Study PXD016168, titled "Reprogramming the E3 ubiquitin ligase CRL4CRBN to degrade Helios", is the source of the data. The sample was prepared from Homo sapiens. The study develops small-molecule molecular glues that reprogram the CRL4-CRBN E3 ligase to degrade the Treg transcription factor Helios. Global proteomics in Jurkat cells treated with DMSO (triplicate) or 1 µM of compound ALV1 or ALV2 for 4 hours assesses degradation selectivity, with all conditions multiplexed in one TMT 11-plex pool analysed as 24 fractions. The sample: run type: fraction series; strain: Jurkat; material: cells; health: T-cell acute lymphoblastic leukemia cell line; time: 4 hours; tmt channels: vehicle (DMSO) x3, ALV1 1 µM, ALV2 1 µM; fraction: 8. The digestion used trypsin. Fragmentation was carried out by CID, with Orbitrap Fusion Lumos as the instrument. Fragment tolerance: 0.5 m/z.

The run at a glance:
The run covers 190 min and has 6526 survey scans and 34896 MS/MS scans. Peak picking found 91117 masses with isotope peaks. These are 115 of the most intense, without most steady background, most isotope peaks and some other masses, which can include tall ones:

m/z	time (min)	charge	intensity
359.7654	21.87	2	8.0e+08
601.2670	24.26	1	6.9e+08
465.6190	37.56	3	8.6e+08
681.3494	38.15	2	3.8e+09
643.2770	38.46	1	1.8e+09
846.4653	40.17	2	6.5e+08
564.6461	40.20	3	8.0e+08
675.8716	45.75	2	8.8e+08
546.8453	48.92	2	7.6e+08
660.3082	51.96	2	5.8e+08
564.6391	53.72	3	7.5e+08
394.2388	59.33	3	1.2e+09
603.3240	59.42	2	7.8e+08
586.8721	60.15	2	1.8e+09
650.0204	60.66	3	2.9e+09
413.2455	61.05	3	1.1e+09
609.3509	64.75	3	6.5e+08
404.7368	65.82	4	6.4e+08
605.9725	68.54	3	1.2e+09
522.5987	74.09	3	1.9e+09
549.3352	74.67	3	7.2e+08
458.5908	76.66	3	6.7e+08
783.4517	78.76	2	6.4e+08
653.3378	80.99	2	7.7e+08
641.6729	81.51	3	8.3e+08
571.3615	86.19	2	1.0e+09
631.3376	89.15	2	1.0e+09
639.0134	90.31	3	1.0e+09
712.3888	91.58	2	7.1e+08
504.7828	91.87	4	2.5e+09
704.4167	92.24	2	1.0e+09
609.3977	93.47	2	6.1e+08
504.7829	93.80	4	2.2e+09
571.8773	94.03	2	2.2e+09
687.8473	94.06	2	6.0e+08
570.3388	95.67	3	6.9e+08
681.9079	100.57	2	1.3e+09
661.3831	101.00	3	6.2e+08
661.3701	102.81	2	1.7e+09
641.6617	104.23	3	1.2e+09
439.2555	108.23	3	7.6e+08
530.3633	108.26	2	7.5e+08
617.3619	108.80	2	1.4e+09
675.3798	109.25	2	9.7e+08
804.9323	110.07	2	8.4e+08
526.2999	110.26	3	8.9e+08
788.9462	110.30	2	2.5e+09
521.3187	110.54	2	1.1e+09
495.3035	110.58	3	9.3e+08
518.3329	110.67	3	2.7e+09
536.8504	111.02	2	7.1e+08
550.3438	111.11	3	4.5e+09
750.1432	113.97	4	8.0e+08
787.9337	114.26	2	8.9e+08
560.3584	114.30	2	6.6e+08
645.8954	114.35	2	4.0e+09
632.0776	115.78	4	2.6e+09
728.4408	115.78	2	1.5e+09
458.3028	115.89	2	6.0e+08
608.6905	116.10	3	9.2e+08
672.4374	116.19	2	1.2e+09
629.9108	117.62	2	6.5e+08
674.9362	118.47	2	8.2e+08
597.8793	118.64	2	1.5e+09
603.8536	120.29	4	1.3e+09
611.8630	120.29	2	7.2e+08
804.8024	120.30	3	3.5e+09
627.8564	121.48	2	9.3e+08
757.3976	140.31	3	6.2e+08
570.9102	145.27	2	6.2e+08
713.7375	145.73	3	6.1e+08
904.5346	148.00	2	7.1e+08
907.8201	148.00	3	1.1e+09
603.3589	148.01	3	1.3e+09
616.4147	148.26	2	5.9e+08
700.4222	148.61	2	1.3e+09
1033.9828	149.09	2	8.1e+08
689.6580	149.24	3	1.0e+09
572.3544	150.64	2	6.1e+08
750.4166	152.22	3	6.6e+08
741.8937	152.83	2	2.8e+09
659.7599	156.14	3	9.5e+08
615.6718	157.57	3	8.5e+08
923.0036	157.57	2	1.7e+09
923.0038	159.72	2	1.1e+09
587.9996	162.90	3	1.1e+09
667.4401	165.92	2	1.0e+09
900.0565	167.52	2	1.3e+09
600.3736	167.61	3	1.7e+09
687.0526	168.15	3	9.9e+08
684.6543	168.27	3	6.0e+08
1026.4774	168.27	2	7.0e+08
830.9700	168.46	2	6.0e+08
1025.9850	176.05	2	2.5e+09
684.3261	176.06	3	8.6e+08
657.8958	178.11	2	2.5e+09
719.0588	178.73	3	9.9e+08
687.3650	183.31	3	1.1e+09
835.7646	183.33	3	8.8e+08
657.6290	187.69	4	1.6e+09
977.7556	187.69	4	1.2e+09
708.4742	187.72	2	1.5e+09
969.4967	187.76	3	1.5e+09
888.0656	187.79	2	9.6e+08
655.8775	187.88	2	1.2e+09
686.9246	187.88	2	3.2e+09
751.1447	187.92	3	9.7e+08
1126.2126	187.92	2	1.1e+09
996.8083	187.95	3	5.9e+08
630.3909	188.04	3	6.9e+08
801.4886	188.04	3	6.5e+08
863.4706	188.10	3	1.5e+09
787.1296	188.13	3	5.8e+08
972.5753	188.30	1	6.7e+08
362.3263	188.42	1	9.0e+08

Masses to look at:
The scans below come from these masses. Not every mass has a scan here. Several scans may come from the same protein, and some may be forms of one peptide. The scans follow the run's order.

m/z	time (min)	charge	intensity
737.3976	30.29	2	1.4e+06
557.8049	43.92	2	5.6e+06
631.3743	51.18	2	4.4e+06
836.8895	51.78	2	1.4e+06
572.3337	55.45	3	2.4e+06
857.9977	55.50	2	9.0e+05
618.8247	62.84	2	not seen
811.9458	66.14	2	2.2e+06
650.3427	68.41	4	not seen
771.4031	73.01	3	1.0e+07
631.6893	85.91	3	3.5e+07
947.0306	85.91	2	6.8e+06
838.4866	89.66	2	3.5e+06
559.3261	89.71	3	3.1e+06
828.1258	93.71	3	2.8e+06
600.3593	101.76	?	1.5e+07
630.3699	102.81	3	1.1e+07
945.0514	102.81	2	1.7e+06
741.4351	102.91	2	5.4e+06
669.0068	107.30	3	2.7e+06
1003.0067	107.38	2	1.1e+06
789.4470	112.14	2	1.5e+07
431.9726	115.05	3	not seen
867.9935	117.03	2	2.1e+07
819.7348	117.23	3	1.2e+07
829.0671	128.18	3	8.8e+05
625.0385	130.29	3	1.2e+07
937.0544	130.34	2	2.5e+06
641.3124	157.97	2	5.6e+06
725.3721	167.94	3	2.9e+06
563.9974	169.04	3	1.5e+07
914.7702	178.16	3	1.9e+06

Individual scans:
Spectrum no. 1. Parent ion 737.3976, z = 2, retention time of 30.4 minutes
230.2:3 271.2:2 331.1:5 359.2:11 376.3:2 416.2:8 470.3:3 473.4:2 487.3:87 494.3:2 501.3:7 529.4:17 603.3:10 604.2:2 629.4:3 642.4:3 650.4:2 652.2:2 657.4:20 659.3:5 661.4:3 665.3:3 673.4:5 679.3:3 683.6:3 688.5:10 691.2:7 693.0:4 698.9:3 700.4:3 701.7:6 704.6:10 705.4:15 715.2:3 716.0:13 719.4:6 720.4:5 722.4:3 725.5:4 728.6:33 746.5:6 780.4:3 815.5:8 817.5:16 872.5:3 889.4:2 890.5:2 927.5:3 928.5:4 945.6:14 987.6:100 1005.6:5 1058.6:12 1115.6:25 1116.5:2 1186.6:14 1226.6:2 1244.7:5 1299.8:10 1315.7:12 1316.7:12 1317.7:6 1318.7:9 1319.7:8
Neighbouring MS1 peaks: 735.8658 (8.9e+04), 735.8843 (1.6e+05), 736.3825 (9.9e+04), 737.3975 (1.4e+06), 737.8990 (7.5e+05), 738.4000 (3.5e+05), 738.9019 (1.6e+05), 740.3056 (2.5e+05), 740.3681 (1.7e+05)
Proposed sequence: [TMT6plex]-EGLQASGDAQLR, probability 99%
Assigned peaks: 271.2 (y2-NH3) | 359.2 (b1) | 470.3 (y4-NH3) | 473.4 (y9++) | 487.3 (y4) | 501.3 (a3) | 529.4 (b3) | 629.4 (a4) | 642.4 (y6-NH3) | 657.4 (b4) | 659.3 (y6) | 700.4 (a5) | 728.6 (parent-H2O++) | 746.5 (y7) | 815.5 (b6) | 817.5 (y8) | 872.5 (b7) | 927.5 (y9-H2O) | 928.5 (y9-NH3) | 945.6 (y9) | 987.6 (b8) | 1058.6 (y10 or b9) | 1115.6 (y11) | 1116.5 (y11 isotope) | 1186.6 (b10) | 1299.8 (b11)

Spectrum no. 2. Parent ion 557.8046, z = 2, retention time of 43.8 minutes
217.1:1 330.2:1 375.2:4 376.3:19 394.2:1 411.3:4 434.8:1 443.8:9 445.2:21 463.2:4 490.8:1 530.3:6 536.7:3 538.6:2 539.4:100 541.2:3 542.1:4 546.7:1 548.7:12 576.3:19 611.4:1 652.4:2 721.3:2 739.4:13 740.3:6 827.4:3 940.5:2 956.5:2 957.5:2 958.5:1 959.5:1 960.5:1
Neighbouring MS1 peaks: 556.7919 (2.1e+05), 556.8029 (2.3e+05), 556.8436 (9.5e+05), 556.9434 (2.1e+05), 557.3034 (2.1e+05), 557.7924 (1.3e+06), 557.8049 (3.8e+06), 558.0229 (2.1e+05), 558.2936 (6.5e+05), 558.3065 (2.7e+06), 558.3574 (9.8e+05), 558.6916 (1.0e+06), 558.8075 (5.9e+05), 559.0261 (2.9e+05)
Proposed sequence: DIM[Oxidation]SIYK[TMT6plex], probability 99%
Assigned peaks: 376.3 (y1 or b3) | 443.8 (y5++) | 445.2 (b4-H2O) | 463.2 (b4) | 539.4 (y2) | 548.7 (parent-H2O++) | 576.3 (b5) | 652.4 (y3) | 739.4 (y4 or b6)

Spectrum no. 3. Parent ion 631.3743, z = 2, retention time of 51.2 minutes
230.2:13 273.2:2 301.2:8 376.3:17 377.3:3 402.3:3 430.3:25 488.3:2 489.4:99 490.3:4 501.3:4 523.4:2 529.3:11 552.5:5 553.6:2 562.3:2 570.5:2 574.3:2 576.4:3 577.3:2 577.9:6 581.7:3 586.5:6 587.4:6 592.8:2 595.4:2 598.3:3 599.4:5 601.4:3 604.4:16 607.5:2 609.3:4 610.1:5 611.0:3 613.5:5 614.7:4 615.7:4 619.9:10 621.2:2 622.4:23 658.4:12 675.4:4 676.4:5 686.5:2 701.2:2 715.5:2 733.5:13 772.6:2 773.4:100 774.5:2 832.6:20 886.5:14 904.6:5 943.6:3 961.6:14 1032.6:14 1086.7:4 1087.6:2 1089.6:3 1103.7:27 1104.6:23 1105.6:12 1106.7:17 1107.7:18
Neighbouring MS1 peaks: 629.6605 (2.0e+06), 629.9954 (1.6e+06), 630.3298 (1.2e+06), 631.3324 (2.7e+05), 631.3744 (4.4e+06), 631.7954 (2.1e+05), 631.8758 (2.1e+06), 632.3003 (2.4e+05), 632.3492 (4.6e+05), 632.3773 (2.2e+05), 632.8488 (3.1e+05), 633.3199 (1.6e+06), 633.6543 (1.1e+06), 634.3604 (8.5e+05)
Proposed sequence: [TMT6plex]-AEVEDLK[TMT6plex], probability 99%
Assigned peaks: 273.2 (a1) | 301.2 (b1) | 376.3 (y1) | 377.3 (y1 isotope) | 402.3 (a2) | 430.3 (b2) | 489.4 (y2) | 490.3 (y2 isotope) | 501.3 (a3) | 529.3 (b3) | 586.5 (y3-H2O) | 587.4 (y3-NH3) | 604.4 (y3) | 622.4 (parent-H2O++) | 658.4 (b4) | 715.5 (y4-H2O) | 733.5 (y4) | 773.4 (b5) | 774.5 (b5 isotope) | 832.6 (y5) | 886.5 (b6) | 943.6 (y6-H2O) | 961.6 (y6)

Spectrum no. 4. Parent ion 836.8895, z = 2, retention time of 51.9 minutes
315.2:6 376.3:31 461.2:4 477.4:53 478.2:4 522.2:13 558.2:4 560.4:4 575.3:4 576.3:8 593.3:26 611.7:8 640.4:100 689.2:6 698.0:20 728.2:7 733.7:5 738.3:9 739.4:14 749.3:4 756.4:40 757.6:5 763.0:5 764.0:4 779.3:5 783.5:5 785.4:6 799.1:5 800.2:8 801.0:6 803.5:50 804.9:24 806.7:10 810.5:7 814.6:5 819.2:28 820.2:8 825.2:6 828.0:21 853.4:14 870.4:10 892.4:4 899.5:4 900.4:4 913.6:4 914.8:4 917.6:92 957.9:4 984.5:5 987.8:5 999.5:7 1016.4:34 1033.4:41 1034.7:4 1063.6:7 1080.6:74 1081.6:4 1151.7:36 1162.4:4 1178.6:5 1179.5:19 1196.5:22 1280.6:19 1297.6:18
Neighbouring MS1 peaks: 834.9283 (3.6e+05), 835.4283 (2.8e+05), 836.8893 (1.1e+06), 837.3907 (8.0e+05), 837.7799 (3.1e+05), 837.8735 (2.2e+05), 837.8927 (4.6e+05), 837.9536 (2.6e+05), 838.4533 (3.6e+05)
Proposed sequence: DYNEAYNYYTK[TMT6plex], probability 99%
Assigned peaks: 376.3 (y1) | 477.4 (y2) | 522.2 (b4) | 575.3 (b5-H2O) | 576.3 (b5-NH3) | 593.3 (b5) | 640.4 (y3) | 698.0 (y9++) | 738.3 (b6-H2O) | 739.4 (b6-NH3) | 756.4 (b6) | 785.4 (y4-H2O) | 803.5 (y4) | 828.0 (parent-H2O++) | 853.4 (b7-NH3) | 870.4 (b7) | 899.5 (y5-H2O) | 900.4 (y5-NH3) | 917.6 (y5) | 1016.4 (b8-NH3) | 1033.4 (b8) | 1063.6 (y6-NH3) | 1080.6 (y6) | 1081.6 (y6 isotope) | 1151.7 (y7) | 1178.6 (b9-H2O) | 1179.5 (b9-NH3) | 1196.5 (b9) | 1280.6 (y8) | 1297.6 (b10)

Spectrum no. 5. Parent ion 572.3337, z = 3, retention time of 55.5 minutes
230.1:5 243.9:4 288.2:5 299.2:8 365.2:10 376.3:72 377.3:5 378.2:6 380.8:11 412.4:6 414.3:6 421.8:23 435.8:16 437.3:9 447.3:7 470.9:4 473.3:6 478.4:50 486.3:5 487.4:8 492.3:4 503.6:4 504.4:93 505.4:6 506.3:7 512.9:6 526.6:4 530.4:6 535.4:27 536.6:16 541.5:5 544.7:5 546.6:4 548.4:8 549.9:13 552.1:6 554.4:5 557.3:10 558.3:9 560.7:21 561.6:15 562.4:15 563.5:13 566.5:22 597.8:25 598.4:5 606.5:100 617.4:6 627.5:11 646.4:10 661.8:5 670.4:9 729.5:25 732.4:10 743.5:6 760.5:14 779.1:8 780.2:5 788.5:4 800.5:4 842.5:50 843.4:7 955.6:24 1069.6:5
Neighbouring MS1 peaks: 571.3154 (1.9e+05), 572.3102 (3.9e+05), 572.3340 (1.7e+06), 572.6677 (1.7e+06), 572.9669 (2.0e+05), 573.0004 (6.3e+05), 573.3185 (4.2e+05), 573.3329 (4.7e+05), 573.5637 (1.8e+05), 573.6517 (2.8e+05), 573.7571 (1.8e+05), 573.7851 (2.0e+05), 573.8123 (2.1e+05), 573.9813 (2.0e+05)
Proposed sequence: [TMT6plex]-QQNEILNAAQK[TMT6plex], probability 99%
Assigned peaks: 288.2 (y3++) | 365.2 (b4++) | 376.3 (y1) | 377.3 (y1 isotope) | 380.8 (y5++) | 421.8 (b5++) | 437.3 (y6++) | 478.4 (b6++) | 487.4 (y2-NH3) | 504.4 (y2) | 505.4 (y2 isotope) | 535.4 (b7++) | 557.3 (y3-H2O) | 566.5 (parent-H2O+++) | 606.5 (b9++) | 646.4 (y4) | 670.4 (b10++ or y10-H2O++) | 729.5 (b4) | 743.5 (y5-NH3) | 760.5 (y5) | 842.5 (b5) | 843.4 (b5 isotope) | 955.6 (b6) | 1069.6 (b7)

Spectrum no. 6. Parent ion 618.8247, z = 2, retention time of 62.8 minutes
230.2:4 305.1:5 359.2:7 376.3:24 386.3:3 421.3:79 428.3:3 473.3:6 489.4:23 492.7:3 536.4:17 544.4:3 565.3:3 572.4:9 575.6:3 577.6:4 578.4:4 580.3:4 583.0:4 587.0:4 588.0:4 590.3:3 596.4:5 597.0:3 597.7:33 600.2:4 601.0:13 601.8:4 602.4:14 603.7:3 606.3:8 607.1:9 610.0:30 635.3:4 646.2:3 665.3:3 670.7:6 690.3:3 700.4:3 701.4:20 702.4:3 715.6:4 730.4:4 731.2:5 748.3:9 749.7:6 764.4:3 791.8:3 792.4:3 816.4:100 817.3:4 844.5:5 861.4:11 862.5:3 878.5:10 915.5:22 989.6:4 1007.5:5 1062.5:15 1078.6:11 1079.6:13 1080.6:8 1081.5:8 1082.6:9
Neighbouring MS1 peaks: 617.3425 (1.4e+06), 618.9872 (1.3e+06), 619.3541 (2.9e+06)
Proposed sequence: [TMT6plex]-ENVEDVFR, probability 99%
Assigned peaks: 305.1 (y2-NH3) | 359.2 (b1) | 421.3 (y3) | 473.3 (b2) | 536.4 (y4) | 544.4 (a3) | 572.4 (b3) | 610.0 (parent-H2O++) | 665.3 (y5) | 701.4 (b4) | 702.4 (b4 isotope) | 764.4 (y6) | 816.4 (b5) | 817.3 (b5 isotope) | 861.4 (y7-NH3) | 862.5 (y7-NH3 isotope) | 878.5 (y7) | 915.5 (b6) | 1062.5 (b7)

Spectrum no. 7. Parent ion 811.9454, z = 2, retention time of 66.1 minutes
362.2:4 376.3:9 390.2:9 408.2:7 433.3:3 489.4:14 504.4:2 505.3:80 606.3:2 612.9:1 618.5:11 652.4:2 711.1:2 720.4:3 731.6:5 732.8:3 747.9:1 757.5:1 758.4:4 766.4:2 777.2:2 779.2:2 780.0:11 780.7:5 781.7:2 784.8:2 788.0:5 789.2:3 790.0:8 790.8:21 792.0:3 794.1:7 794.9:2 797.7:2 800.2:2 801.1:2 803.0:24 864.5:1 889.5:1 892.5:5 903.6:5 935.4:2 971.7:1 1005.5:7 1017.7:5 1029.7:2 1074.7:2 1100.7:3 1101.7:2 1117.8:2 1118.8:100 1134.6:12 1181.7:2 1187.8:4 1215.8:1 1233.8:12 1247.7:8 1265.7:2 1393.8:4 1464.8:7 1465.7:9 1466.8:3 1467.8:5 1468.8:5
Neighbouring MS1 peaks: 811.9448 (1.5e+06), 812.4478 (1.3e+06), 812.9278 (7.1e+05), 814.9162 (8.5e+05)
Proposed sequence: [TMT6plex]-C[Carbamidomethyl]N[Deamidated]TNTAIELK[TMT6plex], probability 99%
Assigned peaks: 362.2 (a1) | 376.3 (y1) | 390.2 (b1) | 489.4 (y2) | 505.3 (b2) | 606.3 (b3) | 618.5 (y3) | 720.4 (b4) | 731.6 (y4) | 803.0 (parent-H2O++) | 892.5 (b6) | 903.6 (y6) | 1005.5 (b7) | 1017.7 (y7) | 1100.7 (y8-H2O) | 1118.8 (y8) | 1134.6 (b8) | 1233.8 (y9) | 1247.7 (b9)

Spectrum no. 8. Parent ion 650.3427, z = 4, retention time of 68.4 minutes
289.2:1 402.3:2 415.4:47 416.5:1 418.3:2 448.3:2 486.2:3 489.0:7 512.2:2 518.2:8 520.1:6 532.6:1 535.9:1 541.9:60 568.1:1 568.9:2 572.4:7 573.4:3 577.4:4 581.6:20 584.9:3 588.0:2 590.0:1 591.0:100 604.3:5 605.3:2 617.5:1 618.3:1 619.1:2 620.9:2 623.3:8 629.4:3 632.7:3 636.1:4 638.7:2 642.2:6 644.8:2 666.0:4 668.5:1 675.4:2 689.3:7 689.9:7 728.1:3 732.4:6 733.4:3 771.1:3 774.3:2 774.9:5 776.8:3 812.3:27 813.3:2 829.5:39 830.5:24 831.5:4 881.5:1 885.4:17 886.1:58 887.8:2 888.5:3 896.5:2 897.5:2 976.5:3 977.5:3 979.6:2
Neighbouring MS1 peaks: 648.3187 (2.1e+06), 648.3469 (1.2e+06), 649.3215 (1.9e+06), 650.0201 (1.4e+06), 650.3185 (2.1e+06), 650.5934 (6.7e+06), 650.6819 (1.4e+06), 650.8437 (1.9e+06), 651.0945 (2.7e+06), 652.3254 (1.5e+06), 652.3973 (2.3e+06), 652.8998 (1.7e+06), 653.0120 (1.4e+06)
Proposed sequence: [TMT6plex]-HAGSVK[TMT6plex]PEASEAFPGAWENR, probability 99%
Assigned peaks: 415.4 (y7++) | 518.2 (b11+++) | 541.9 (b12+++) | 591.0 (b13+++) | 604.3 (y4) | 605.3 (y4 isotope) | 812.3 (b12++ or y7-NH3) | 829.5 (y7) | 830.5 (y7 isotope) | 885.4 (b13++) | 976.5 (y8)

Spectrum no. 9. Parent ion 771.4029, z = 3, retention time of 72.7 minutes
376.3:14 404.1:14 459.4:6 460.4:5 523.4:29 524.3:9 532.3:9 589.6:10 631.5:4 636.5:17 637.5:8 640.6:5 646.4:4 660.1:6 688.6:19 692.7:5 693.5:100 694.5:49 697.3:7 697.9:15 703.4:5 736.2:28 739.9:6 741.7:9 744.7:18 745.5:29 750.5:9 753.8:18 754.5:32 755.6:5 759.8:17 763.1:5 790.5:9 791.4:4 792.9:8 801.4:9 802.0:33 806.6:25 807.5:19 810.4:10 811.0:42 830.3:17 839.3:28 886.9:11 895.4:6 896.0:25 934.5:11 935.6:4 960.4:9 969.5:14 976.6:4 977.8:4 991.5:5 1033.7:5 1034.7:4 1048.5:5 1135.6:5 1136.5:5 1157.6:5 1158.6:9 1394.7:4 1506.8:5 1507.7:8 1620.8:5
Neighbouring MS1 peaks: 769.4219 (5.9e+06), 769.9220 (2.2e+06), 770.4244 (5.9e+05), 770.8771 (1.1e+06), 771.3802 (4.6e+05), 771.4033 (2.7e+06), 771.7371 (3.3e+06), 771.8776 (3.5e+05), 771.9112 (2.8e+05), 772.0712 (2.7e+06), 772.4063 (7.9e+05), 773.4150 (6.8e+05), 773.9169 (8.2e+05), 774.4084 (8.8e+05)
Proposed sequence: [TMT6plex]-SSGAGGGSGSGGSGSGGLIGLM[Oxidation]K[TMT6plex], probability 99%
Assigned peaks: 376.3 (y1) | 404.1 (y5++) | 523.4 (y2) | 524.3 (y2 isotope) | 532.3 (b4) | 589.6 (y10++) | 631.5 (b15-H2O++) | 636.5 (y3) | 637.5 (y3 isotope) | 640.6 (b15++) | 646.4 (b6) | 688.6 (b17-H2O++) | 693.5 (y4) | 694.5 (y4 isotope) | 697.3 (b17++) | 703.4 (b7) | 753.8 (b18++) | 790.5 (b8) | 791.4 (b8 isotope) | 801.4 (b19-H2O++) | 806.6 (y5) | 810.4 (b19++) | 839.3 (b20++) | 895.4 (b21++) | 934.5 (b10) | 935.6 (b10 isotope) | 976.6 (y7) | 991.5 (b11) | 1033.7 (y8) | 1048.5 (b12) | 1135.6 (b13) | 1506.8 (b18)

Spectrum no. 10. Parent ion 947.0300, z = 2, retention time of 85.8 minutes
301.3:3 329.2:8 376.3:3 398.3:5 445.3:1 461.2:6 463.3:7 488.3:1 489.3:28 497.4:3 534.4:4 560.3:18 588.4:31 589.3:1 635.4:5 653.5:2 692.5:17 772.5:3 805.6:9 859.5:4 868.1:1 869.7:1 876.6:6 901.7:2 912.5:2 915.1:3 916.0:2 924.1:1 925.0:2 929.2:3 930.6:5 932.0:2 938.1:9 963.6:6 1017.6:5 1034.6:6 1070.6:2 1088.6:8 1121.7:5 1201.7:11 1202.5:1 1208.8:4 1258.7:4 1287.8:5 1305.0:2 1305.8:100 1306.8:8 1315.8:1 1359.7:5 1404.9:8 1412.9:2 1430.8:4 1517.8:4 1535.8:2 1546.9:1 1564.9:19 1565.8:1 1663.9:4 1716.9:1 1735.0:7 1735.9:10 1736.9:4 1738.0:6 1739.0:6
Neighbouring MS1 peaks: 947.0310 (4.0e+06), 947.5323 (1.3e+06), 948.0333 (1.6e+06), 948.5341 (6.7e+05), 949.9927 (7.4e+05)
Proposed sequence: [TMT6plex]-VC[Carbamidomethyl]VPSSASALGTASK[TMT6plex], probability 99%
Assigned peaks: 301.3 (a1) | 329.2 (b1) | 376.3 (y1) | 445.3 (y2-H2O) | 461.2 (a2) | 463.3 (y2) | 489.3 (b2) | 534.4 (y3) | 560.3 (a3) | 588.4 (b3) | 589.3 (b3 isotope) | 635.4 (y4) | 692.5 (y5) | 772.5 (b5) | 805.6 (y6) | 876.6 (y7) | 912.5 (b7-H2O) | 930.6 (b7) | 938.1 (parent-H2O++) | 963.6 (y8) | 1034.6 (y9) | 1070.6 (b9-H2O) | 1088.6 (b9) | 1121.7 (y10) | 1201.7 (b10) | 1202.5 (b10 isotope) | 1208.8 (y11) | 1258.7 (b11) | 1287.8 (y12-H2O) | 1305.8 (y12) | 1306.8 (y12 isotope) | 1359.7 (b12) | 1404.9 (y13) | 1412.9 (b13-H2O) | 1430.8 (b13) | 1517.8 (b14) | 1546.9 (y14-H2O) | 1564.9 (y14) | 1565.8 (y14 isotope)

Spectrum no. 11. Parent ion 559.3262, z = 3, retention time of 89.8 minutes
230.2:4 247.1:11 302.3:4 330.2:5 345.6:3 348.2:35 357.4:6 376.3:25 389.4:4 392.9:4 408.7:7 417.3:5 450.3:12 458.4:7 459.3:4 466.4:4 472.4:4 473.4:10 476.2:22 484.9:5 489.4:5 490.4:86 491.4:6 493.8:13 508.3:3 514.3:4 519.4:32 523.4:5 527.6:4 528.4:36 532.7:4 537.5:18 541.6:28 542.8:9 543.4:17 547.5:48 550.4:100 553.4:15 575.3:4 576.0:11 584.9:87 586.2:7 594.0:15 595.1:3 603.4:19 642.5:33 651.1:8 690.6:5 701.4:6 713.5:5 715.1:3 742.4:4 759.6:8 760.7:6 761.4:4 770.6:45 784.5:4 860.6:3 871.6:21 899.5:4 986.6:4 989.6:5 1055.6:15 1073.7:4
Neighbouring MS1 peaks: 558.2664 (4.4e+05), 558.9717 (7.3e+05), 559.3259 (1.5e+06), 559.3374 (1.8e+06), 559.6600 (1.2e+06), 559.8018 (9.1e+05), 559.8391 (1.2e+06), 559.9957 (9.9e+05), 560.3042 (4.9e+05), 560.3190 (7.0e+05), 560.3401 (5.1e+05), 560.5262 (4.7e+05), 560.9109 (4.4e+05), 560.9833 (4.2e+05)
Proposed sequence: [TMT6plex]-LELQADSSLNK[TMT6plex], probability 99%
Assigned peaks: 376.3 (y1) | 389.4 (y5++) | 392.9 (b5++) | 450.3 (b6++) | 473.4 (y2-NH3 or y7-H2O++) | 490.4 (y2) | 491.4 (y2 isotope) | 493.8 (b7++) | 528.4 (b8-H2O++) | 537.5 (b8++ or y8-H2O++) | 553.4 (parent-H2O+++) | 584.9 (b9-H2O++) | 594.0 (b9++ or y9-H2O++) | 603.4 (y3) | 651.1 (b10++) | 690.6 (y4) | 713.5 (b4) | 784.5 (b5) | 899.5 (b6) | 986.6 (b7) | 1055.6 (b8-H2O)

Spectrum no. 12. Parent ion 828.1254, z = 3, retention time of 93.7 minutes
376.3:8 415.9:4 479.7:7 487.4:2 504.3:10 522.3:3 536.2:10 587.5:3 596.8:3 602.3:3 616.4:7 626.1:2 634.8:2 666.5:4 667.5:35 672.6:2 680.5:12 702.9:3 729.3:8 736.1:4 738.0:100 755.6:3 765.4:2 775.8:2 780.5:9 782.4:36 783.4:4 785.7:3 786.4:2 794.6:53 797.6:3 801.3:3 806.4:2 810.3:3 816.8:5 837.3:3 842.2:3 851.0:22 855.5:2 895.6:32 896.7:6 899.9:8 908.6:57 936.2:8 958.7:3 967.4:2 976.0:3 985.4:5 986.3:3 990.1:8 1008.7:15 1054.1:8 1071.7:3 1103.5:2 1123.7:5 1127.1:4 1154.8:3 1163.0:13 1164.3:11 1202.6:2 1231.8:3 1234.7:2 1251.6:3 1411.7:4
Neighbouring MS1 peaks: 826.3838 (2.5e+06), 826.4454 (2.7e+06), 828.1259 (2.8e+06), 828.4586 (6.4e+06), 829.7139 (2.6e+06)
Proposed sequence: [TMT6plex]-K[TMT6plex]NEQLC[Carbamidomethyl]QDIIDYQK[TMT6plex], probability 99%
Assigned peaks: 376.3 (y1) | 415.9 (b3++) | 487.4 (y2-NH3) | 504.3 (y2) | 536.2 (b5++) | 587.5 (b1) | 616.4 (b6++) | 667.5 (y3) | 680.5 (b7++) | 729.3 (b8-H2O++ or b8-NH3++) | 738.0 (b8++) | 765.4 (y4-NH3) | 782.4 (y4) | 783.4 (y4 isotope) | 794.6 (b9++) | 851.0 (b10++) | 895.6 (y5) | 896.7 (y5 isotope) | 908.6 (b11++) | 958.7 (b4) | 990.1 (b12++) | 1008.7 (y6) | 1054.1 (b13++) | 1071.7 (b5) | 1123.7 (y7) | 1231.8 (b6) | 1234.7 (y8-NH3) | 1411.7 (y9)

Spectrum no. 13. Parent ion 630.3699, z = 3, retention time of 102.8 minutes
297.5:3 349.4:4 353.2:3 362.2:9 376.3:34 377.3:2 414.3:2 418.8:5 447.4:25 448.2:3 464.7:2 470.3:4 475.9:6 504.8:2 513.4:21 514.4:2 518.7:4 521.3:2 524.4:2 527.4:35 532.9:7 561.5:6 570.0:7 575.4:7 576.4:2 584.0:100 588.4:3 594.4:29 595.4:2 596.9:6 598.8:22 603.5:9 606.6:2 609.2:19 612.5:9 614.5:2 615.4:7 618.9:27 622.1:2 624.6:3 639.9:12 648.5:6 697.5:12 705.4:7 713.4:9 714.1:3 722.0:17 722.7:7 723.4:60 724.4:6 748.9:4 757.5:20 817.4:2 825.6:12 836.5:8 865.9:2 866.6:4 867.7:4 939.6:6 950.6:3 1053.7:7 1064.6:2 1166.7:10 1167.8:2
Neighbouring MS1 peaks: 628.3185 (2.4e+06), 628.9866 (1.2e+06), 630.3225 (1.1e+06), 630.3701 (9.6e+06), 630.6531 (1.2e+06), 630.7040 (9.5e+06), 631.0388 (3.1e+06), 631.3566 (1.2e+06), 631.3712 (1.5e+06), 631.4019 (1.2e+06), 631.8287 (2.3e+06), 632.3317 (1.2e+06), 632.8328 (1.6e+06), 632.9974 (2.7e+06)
Proposed sequence: [TMT6plex]-ALVIAQNNIEM[Oxidation]AK[TMT6plex], probability 99%
Assigned peaks: 362.2 (y4++) | 376.3 (y1) | 377.3 (y1 isotope) | 414.3 (b2) | 418.8 (y5++) | 447.4 (y2) | 448.2 (y2 isotope) | 470.3 (b7++) | 475.9 (y6++) | 513.4 (b3) | 514.4 (b3 isotope) | 527.4 (b8++) | 532.9 (y7++) | 584.0 (b9++) | 594.4 (y3) | 595.4 (y3 isotope) | 596.9 (y8++) | 648.5 (b10++) | 697.5 (b5) | 722.0 (b11++) | 723.4 (y4) | 724.4 (y4 isotope) | 757.5 (b12++) | 825.6 (b6) | 836.5 (y5) | 939.6 (b7) | 950.6 (y6) | 1053.7 (b8) | 1064.6 (y7) | 1166.7 (b9) | 1167.8 (b9 isotope)

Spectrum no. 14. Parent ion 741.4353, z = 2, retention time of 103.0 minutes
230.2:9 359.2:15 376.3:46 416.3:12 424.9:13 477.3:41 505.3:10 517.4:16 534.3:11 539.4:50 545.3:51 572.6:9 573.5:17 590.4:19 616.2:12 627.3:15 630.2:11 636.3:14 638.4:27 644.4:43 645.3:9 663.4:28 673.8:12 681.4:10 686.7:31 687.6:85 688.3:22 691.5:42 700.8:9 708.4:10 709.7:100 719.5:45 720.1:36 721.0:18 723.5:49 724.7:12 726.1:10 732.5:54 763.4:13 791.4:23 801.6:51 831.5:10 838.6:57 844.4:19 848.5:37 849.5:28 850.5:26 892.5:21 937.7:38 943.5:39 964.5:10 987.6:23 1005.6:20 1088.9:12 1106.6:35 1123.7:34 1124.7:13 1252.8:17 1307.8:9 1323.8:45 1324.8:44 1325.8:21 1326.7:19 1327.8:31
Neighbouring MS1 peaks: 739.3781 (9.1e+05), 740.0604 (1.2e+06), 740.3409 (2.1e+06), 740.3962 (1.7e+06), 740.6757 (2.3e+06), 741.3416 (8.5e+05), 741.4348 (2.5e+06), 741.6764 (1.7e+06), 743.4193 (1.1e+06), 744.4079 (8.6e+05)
Proposed sequence: [TMT6plex]-EGEVFTLTK[TMT6plex], probability 99%
Assigned peaks: 359.2 (b1) | 376.3 (y1) | 416.3 (b2) | 477.3 (y2) | 517.4 (a3) | 545.3 (b3) | 573.5 (y3-NH3) | 590.4 (y3) | 644.4 (b4) | 645.3 (b4 isotope) | 691.5 (y4) | 732.5 (parent-H2O++) | 791.4 (b5) | 838.6 (y5) | 892.5 (b6) | 937.7 (y6) | 987.6 (b7-H2O) | 1005.6 (b7) | 1106.6 (b8) | 1123.7 (y8) | 1124.7 (y8 isotope)

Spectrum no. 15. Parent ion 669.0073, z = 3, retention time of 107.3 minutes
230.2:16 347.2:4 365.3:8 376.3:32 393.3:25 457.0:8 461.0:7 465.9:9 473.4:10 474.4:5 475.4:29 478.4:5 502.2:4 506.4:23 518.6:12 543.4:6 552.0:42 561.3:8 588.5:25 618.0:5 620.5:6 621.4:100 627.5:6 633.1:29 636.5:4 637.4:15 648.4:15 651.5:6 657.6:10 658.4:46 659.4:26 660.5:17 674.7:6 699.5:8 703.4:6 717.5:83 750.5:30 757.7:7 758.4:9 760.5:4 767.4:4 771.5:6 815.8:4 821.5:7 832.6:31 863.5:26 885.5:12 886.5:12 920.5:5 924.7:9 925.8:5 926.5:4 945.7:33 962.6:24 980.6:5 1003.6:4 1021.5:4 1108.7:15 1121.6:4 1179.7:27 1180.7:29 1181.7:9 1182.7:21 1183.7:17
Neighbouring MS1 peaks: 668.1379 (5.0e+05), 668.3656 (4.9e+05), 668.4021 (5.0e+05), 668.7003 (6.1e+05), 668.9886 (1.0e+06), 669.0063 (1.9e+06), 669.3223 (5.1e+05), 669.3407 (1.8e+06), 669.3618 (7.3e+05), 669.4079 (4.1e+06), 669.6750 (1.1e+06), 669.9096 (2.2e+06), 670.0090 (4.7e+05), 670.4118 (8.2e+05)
Proposed sequence: [TMT6plex]-EALC[Carbamidomethyl]GC[Carbamidomethyl]TVNIPTIDGR, probability 90%
Assigned peaks: 347.2 (y3) | 552.0 (b8-H2O++) | 561.3 (y5) | 618.0 (b9++) | 658.4 (y6) | 703.4 (b4) | 760.5 (b5) | 771.5 (y7) | 885.5 (y8) | 920.5 (b6) | 1021.5 (b7)

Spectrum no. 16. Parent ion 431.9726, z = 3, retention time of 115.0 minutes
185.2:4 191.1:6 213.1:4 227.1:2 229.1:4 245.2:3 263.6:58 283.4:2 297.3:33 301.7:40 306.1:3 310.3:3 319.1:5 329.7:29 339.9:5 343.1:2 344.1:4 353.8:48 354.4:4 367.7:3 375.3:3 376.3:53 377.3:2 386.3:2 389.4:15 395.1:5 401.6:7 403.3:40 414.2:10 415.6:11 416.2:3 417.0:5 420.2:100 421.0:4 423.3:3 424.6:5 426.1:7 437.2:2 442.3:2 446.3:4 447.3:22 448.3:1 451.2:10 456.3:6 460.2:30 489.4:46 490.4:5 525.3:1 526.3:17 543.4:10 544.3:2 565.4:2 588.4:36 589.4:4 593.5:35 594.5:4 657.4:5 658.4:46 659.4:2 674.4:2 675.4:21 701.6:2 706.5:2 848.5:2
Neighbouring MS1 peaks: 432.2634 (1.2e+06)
Proposed sequence: [TMT6plex]-ILHIVIK[TMT6plex], probability 99%
Assigned peaks: 245.2 (y2++) | 297.3 (b3++) | 353.8 (b4++) | 376.3 (y1) | 377.3 (y1 isotope) | 403.3 (b5++) | 420.2 (y5++) | 456.3 (b2) | 460.2 (b6++) | 489.4 (y2) | 490.4 (y2 isotope) | 588.4 (y3) | 589.4 (y3 isotope) | 593.5 (b3) | 594.5 (b3 isotope) | 701.6 (y4) | 706.5 (b4)

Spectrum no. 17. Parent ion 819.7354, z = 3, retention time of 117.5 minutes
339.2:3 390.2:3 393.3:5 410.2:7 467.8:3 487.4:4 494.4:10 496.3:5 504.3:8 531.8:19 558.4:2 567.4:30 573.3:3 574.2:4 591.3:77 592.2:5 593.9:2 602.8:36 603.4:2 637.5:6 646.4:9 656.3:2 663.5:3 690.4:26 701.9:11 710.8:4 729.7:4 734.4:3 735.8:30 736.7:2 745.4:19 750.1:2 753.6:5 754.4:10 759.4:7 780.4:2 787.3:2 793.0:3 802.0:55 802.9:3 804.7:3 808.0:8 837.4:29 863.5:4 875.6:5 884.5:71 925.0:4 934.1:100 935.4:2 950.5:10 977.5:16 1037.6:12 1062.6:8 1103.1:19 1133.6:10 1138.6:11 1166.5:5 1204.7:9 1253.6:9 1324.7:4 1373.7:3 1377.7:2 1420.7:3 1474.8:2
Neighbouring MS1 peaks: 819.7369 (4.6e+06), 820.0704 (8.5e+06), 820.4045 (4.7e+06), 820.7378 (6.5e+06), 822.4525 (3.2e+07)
Proposed sequence: [TMT6plex]-YTPSGQAGAAASESLFVSNHAY, probability 99%
Assigned peaks: 390.2 (y3) | 393.3 (b1) | 494.4 (b2) | 504.3 (y4) | 531.8 (b9++) | 567.4 (b10++) | 574.2 (y5-NH3) | 591.3 (y5) | 592.2 (y5 isotope) | 593.9 (b11-H2O++) | 602.8 (b11++) | 637.5 (b12-H2O++) | 646.4 (b12++) | 690.4 (y6) | 701.9 (b13-H2O++) | 710.8 (b13++) | 745.4 (b14-H2O++) | 754.4 (b14++) | 802.0 (b15-H2O++) | 837.4 (y7) | 863.5 (b6) | 875.6 (b16-H2O++) | 884.5 (b16++) | 934.1 (y19++ or b17++) | 950.5 (y8) | 977.5 (b18++) | 1037.6 (y9) | 1062.6 (b9) | 1103.1 (b20++) | 1133.6 (b10) | 1138.6 (b21++) | 1166.5 (y10) | 1204.7 (b11) | 1253.6 (y11) | 1324.7 (y12) | 1377.7 (y13-H2O) | 1420.7 (b13)

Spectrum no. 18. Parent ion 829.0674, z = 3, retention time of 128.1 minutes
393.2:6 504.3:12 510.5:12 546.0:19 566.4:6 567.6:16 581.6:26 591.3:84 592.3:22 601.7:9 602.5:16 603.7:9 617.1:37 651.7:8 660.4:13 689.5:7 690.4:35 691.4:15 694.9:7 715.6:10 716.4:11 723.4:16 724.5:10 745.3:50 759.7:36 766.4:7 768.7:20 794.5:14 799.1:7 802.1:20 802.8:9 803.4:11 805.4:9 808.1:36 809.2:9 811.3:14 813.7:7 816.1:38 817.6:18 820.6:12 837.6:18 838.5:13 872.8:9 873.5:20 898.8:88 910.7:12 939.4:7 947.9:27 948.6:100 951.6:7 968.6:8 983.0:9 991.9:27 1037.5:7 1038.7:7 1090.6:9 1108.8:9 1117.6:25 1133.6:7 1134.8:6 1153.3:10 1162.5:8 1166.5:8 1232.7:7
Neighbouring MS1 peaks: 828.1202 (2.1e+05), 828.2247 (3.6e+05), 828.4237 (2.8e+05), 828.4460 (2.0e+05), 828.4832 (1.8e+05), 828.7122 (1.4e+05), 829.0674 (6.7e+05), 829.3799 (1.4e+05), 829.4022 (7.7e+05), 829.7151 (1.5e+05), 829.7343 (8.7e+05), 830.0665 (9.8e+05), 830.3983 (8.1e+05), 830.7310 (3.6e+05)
Proposed sequence: [TMT6plex]-YT[Formyl]PSGQAGAAASESLFVSNHAY, probability 30% / [TMT6plex]-YTPS[Formyl]GQAGAAASESLFVSNHAY, probability 10%
Assigned peaks, assuming the first: 393.2 (b1) | 504.3 (y4) | 591.3 (y5) | 592.3 (y5 isotope) | 617.1 (b11++) | 660.4 (b12++) | 690.4 (y6) | 691.4 (y6 isotope) | 745.3 (b5-H2O) | 759.7 (b14-H2O++) | 768.7 (b14++) | 816.1 (b15-H2O++) | 837.6 (y7) | 873.5 (b6-H2O) | 898.8 (b16++) | 947.9 (b17++) | 991.9 (b18++) | 1037.5 (y9) | 1090.6 (b9) | 1133.6 (a10) | 1166.5 (y10) | 1232.7 (b11)

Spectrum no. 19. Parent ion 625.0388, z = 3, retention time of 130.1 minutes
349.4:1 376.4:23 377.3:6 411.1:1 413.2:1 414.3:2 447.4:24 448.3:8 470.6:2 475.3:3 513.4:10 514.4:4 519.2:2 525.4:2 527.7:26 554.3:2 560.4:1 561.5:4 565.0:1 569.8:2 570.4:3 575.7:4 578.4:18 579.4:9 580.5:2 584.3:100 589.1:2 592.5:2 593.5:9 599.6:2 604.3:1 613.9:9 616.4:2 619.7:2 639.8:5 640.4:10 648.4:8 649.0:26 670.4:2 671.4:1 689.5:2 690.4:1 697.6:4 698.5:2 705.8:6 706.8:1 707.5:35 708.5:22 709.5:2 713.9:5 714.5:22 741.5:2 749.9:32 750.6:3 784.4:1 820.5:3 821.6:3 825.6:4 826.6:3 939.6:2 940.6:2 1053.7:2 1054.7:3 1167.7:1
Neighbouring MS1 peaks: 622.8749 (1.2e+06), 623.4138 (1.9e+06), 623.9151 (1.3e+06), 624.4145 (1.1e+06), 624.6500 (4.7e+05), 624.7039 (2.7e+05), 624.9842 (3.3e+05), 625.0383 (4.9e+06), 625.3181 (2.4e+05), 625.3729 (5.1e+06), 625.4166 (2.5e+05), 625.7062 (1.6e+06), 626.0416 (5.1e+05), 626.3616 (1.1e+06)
Compared with scan 13, the neutral mass is about 15.99 Da lighter. The peaks in common include that scan's b6, b7, b8, b8++, b9++, b10++, y1 and y2. Shifted by that mass, divided by the ion's charge: that scan's b11++ to 713.9, b12++ to 749.9, y3 to 578.4, y4 to 707.5, y5 to 820.5.
Proposed sequence: [TMT6plex]-ALVIAQNNIEMAK[TMT6plex], probability 99%
Assigned peaks: 376.4 (y1) | 377.3 (y1 isotope) | 447.4 (y2) | 448.3 (y2 isotope) | 513.4 (b3) | 514.4 (b3 isotope) | 527.7 (b8++) | 578.4 (y3) | 579.4 (y3 isotope) | 584.3 (b9++) | 648.4 (b10++) | 689.5 (y4-H2O) | 697.6 (b5) | 707.5 (y4) | 713.9 (b11++) | 749.9 (b12++) | 820.5 (y5) | 825.6 (b6) | 939.6 (b7) | 1053.7 (b8)

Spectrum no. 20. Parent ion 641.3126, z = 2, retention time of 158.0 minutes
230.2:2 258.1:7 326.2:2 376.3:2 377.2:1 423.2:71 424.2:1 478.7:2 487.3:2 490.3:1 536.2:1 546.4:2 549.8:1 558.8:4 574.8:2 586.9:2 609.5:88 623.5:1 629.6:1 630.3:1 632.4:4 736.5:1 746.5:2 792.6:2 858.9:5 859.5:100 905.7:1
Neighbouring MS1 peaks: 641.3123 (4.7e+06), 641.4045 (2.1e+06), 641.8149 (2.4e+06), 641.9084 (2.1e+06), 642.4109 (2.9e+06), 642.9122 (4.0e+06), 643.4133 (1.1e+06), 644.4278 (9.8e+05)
Proposed sequence: [TMT6plex]-LC[Carbamidomethyl]QDLPC[Carbamidomethyl]F, probability 65%
Assigned peaks: 326.2 (y2) | 423.2 (y3) | 424.2 (y3 isotope) | 632.4 (parent-H2O++) | 746.5 (b4) | 859.5 (b5)

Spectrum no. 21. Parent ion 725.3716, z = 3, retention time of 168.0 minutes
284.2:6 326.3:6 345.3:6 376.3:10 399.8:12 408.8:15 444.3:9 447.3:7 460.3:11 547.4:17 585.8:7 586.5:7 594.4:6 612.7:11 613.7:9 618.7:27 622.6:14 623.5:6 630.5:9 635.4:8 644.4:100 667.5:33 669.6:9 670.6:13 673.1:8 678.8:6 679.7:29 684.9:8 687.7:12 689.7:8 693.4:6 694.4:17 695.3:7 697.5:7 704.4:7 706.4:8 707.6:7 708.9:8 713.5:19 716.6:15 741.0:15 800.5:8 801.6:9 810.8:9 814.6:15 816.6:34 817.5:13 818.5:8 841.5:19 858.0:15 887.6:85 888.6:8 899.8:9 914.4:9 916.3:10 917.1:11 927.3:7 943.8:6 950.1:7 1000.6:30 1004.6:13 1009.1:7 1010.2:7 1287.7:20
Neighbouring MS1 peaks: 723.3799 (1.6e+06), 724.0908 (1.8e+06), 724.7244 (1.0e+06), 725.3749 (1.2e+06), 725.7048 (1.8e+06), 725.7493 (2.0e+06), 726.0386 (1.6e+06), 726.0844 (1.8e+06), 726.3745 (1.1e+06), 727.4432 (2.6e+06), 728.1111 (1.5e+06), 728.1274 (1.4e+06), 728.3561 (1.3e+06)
Proposed sequence: [TMT6plex]-LAATTEAPGEYFFSDGIR, probability 99%
Assigned peaks: 345.3 (y3) | 408.8 (b6++) | 460.3 (y4) | 547.4 (y5) | 586.5 (b4) | 635.4 (y11-H2O++) | 644.4 (y11++) | 667.5 (b11++) | 669.6 (b5-H2O) | 679.7 (y12++) | 694.4 (y6) | 695.3 (y6 isotope) | 741.0 (b12++) | 814.6 (b13++) | 816.6 (b6) | 817.5 (b6 isotope) | 841.5 (y7) | 858.0 (b14++) | 887.6 (b7) | 888.6 (b7 isotope) | 916.3 (y17++) | 1000.6 (b17++) | 1004.6 (y8) | 1287.7 (y11)

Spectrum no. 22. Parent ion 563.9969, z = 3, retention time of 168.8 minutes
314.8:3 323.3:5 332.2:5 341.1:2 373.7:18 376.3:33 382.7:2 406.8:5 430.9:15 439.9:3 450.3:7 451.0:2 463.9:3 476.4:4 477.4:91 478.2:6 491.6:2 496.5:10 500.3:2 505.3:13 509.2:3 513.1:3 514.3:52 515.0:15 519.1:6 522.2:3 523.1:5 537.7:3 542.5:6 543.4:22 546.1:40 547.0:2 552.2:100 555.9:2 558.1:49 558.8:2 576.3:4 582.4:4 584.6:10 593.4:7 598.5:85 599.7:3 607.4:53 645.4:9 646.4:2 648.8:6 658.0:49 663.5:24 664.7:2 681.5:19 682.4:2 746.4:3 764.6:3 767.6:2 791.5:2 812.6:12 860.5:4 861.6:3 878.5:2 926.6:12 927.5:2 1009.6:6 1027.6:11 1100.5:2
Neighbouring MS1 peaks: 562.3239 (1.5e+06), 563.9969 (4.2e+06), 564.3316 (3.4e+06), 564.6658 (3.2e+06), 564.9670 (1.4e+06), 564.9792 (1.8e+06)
Proposed sequence: [TMT6plex]-PIAAVMNTWTK[TMT6plex], probability 99%
Assigned peaks: 376.3 (y1) | 406.8 (b6++) | 430.9 (y5-H2O++) | 439.9 (y5++) | 463.9 (b7++) | 477.4 (y2) | 478.2 (y2 isotope) | 496.5 (y6-H2O++) | 505.3 (y6++ or b8-H2O++) | 514.3 (b8++) | 558.1 (parent-H2O+++) | 582.4 (b4) | 598.5 (b9-H2O++) | 607.4 (b9++) | 645.4 (y3-H2O) | 646.4 (y3-H2O isotope) | 658.0 (b10++) | 663.5 (y3) | 664.7 (y3 isotope) | 681.5 (b5) | 764.6 (y4) | 812.6 (b6) | 860.5 (y5-H2O) | 878.5 (y5) | 926.6 (b7) | 927.5 (b7 isotope) | 1027.6 (b8)

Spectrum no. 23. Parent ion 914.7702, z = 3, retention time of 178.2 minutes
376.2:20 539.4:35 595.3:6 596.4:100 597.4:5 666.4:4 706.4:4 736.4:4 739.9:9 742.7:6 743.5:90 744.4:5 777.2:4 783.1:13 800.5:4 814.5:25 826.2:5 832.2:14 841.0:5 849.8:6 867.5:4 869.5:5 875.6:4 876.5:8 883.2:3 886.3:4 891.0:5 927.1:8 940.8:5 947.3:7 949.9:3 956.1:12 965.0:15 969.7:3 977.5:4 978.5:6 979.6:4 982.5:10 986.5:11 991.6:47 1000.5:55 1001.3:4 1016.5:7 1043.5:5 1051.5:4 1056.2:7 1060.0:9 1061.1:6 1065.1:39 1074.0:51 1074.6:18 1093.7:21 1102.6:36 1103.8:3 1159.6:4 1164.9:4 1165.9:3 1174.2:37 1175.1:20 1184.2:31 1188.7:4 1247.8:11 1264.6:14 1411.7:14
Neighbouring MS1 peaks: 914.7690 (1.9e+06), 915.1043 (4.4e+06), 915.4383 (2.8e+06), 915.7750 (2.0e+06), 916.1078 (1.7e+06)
Proposed sequence: TFFPEYTHQLFGDDETAFGYK[TMT6plex], probability 99%
Assigned peaks: 376.2 (y1) | 539.4 (y2) | 596.4 (y3) | 597.4 (y3 isotope) | 666.4 (y10++) | 706.4 (b11++) | 739.9 (y11++) | 743.5 (y4) | 744.4 (y4 isotope) | 783.1 (y18+++) | 814.5 (y5) | 832.2 (y19+++) | 841.0 (b14-H2O++) | 849.8 (b14++) | 956.1 (b16-H2O++) | 965.0 (b16++) | 991.6 (b17-H2O++) | 1000.5 (b17++) | 1065.1 (b18-H2O++) | 1074.0 (b18++) | 1093.7 (b19-H2O++) | 1102.6 (b19++) | 1159.6 (y8) | 1174.2 (y18++) | 1184.2 (b20++) | 1247.8 (y19++) | 1264.6 (b10) | 1411.7 (b11)

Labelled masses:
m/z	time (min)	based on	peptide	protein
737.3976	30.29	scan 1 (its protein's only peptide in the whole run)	[TMT6plex]-EGLQASGDAQLR	DHDDS (rests on one peptide)
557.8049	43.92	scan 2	DIM[Oxidation]SIYK[TMT6plex]	UBE2Z
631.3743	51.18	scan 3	[TMT6plex]-AEVEDLK[TMT6plex]	CEP290
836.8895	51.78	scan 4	DYNEAYNYYTK[TMT6plex]	DNAJC7
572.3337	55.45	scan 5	[TMT6plex]-QQNEILNAAQK[TMT6plex]	CEP290
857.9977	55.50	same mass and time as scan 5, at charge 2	[TMT6plex]-QQNEILNAAQK[TMT6plex]	CEP290
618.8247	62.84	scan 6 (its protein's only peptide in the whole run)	[TMT6plex]-ENVEDVFR	RHOF (rests on one peptide)
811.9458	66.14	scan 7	[TMT6plex]-C[Carbamidomethyl]N[Deamidated]TNTAIELK[TMT6plex]	HAT1
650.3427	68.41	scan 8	[TMT6plex]-HAGSVK[TMT6plex]PEASEAFPGAWENR	APOBR
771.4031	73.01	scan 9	[TMT6plex]-SSGAGGGSGSGGSGSGGLIGLM[Oxidation]K[TMT6plex]	CBL
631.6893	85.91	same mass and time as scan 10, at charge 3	[TMT6plex]-VC[Carbamidomethyl]VPSSASALGTASK[TMT6plex]	CBL
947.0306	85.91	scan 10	[TMT6plex]-VC[Carbamidomethyl]VPSSASALGTASK[TMT6plex]	CBL
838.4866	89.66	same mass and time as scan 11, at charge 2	[TMT6plex]-LELQADSSLNK[TMT6plex]	CEP290
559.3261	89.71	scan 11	[TMT6plex]-LELQADSSLNK[TMT6plex]	CEP290
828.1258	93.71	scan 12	[TMT6plex]-K[TMT6plex]NEQLC[Carbamidomethyl]QDIIDYQK[TMT6plex]	CEP290
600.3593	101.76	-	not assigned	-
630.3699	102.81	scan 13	[TMT6plex]-ALVIAQNNIEM[Oxidation]AK[TMT6plex]	CBL
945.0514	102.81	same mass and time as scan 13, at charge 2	[TMT6plex]-ALVIAQNNIEM[Oxidation]AK[TMT6plex]	CBL
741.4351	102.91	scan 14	[TMT6plex]-EGEVFTLTK[TMT6plex]	CEP290
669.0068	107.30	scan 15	[TMT6plex]-EALC[Carbamidomethyl]GC[Carbamidomethyl]TVNIPTIDGR	DNAJB5
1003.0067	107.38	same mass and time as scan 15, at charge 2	[TMT6plex]-EALC[Carbamidomethyl]GC[Carbamidomethyl]TVNIPTIDGR	DNAJB5
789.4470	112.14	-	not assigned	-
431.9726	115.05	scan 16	[TMT6plex]-ILHIVIK[TMT6plex]	DNAJB5
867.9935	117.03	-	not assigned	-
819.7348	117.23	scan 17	[TMT6plex]-YTPSGQAGAAASESLFVSNHAY	ALDOA
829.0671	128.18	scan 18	[TMT6plex]-YT[Formyl]PSGQAGAAASESLFVSNHAY (only a guess)	ALDOA, if the peptide is right
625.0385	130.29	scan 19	[TMT6plex]-ALVIAQNNIEMAK[TMT6plex]	CBL
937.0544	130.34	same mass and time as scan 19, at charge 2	[TMT6plex]-ALVIAQNNIEMAK[TMT6plex]	CBL
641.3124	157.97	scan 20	[TMT6plex]-LC[Carbamidomethyl]QDLPC[Carbamidomethyl]F (uncertain)	HAT1, if the peptide is right
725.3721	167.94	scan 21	[TMT6plex]-LAATTEAPGEYFFSDGIR	IMPDH2
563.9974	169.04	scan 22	[TMT6plex]-PIAAVMNTWTK[TMT6plex]	NPEPPS
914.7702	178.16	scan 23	TFFPEYTHQLFGDDETAFGYK[TMT6plex]	HAT1

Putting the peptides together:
- Scans 3, 5, 11, 12 and 14: 5 peptides of Centrosomal protein of 290 kDa (CEP290, O15078). These scans cover residues 172-185, 1424-1434, 1588-1598, 1685-1691 and 1933-1941 of its 2479 residues.
- Scans 7 and 23: 2 peptides of Histone acetyltransferase type B catalytic subunit (HAT1, O14929). These scans cover residues 27-36 and 50-70 of its 419 residues. Scan 20 may belong here too.
- Scans 9, 10, 13 and 19: 3 peptides of E3 ubiquitin-protein ligase CBL (CBL, P22681). These scans cover residues 8-30, 507-521 and 877-889 of its 906 residues.
- Scans 15 and 16: 2 peptides of DnaJ homolog subfamily B member 5 (DNAJB5, O75953). These scans cover residues 210-216 and 271-286 of its 348 residues.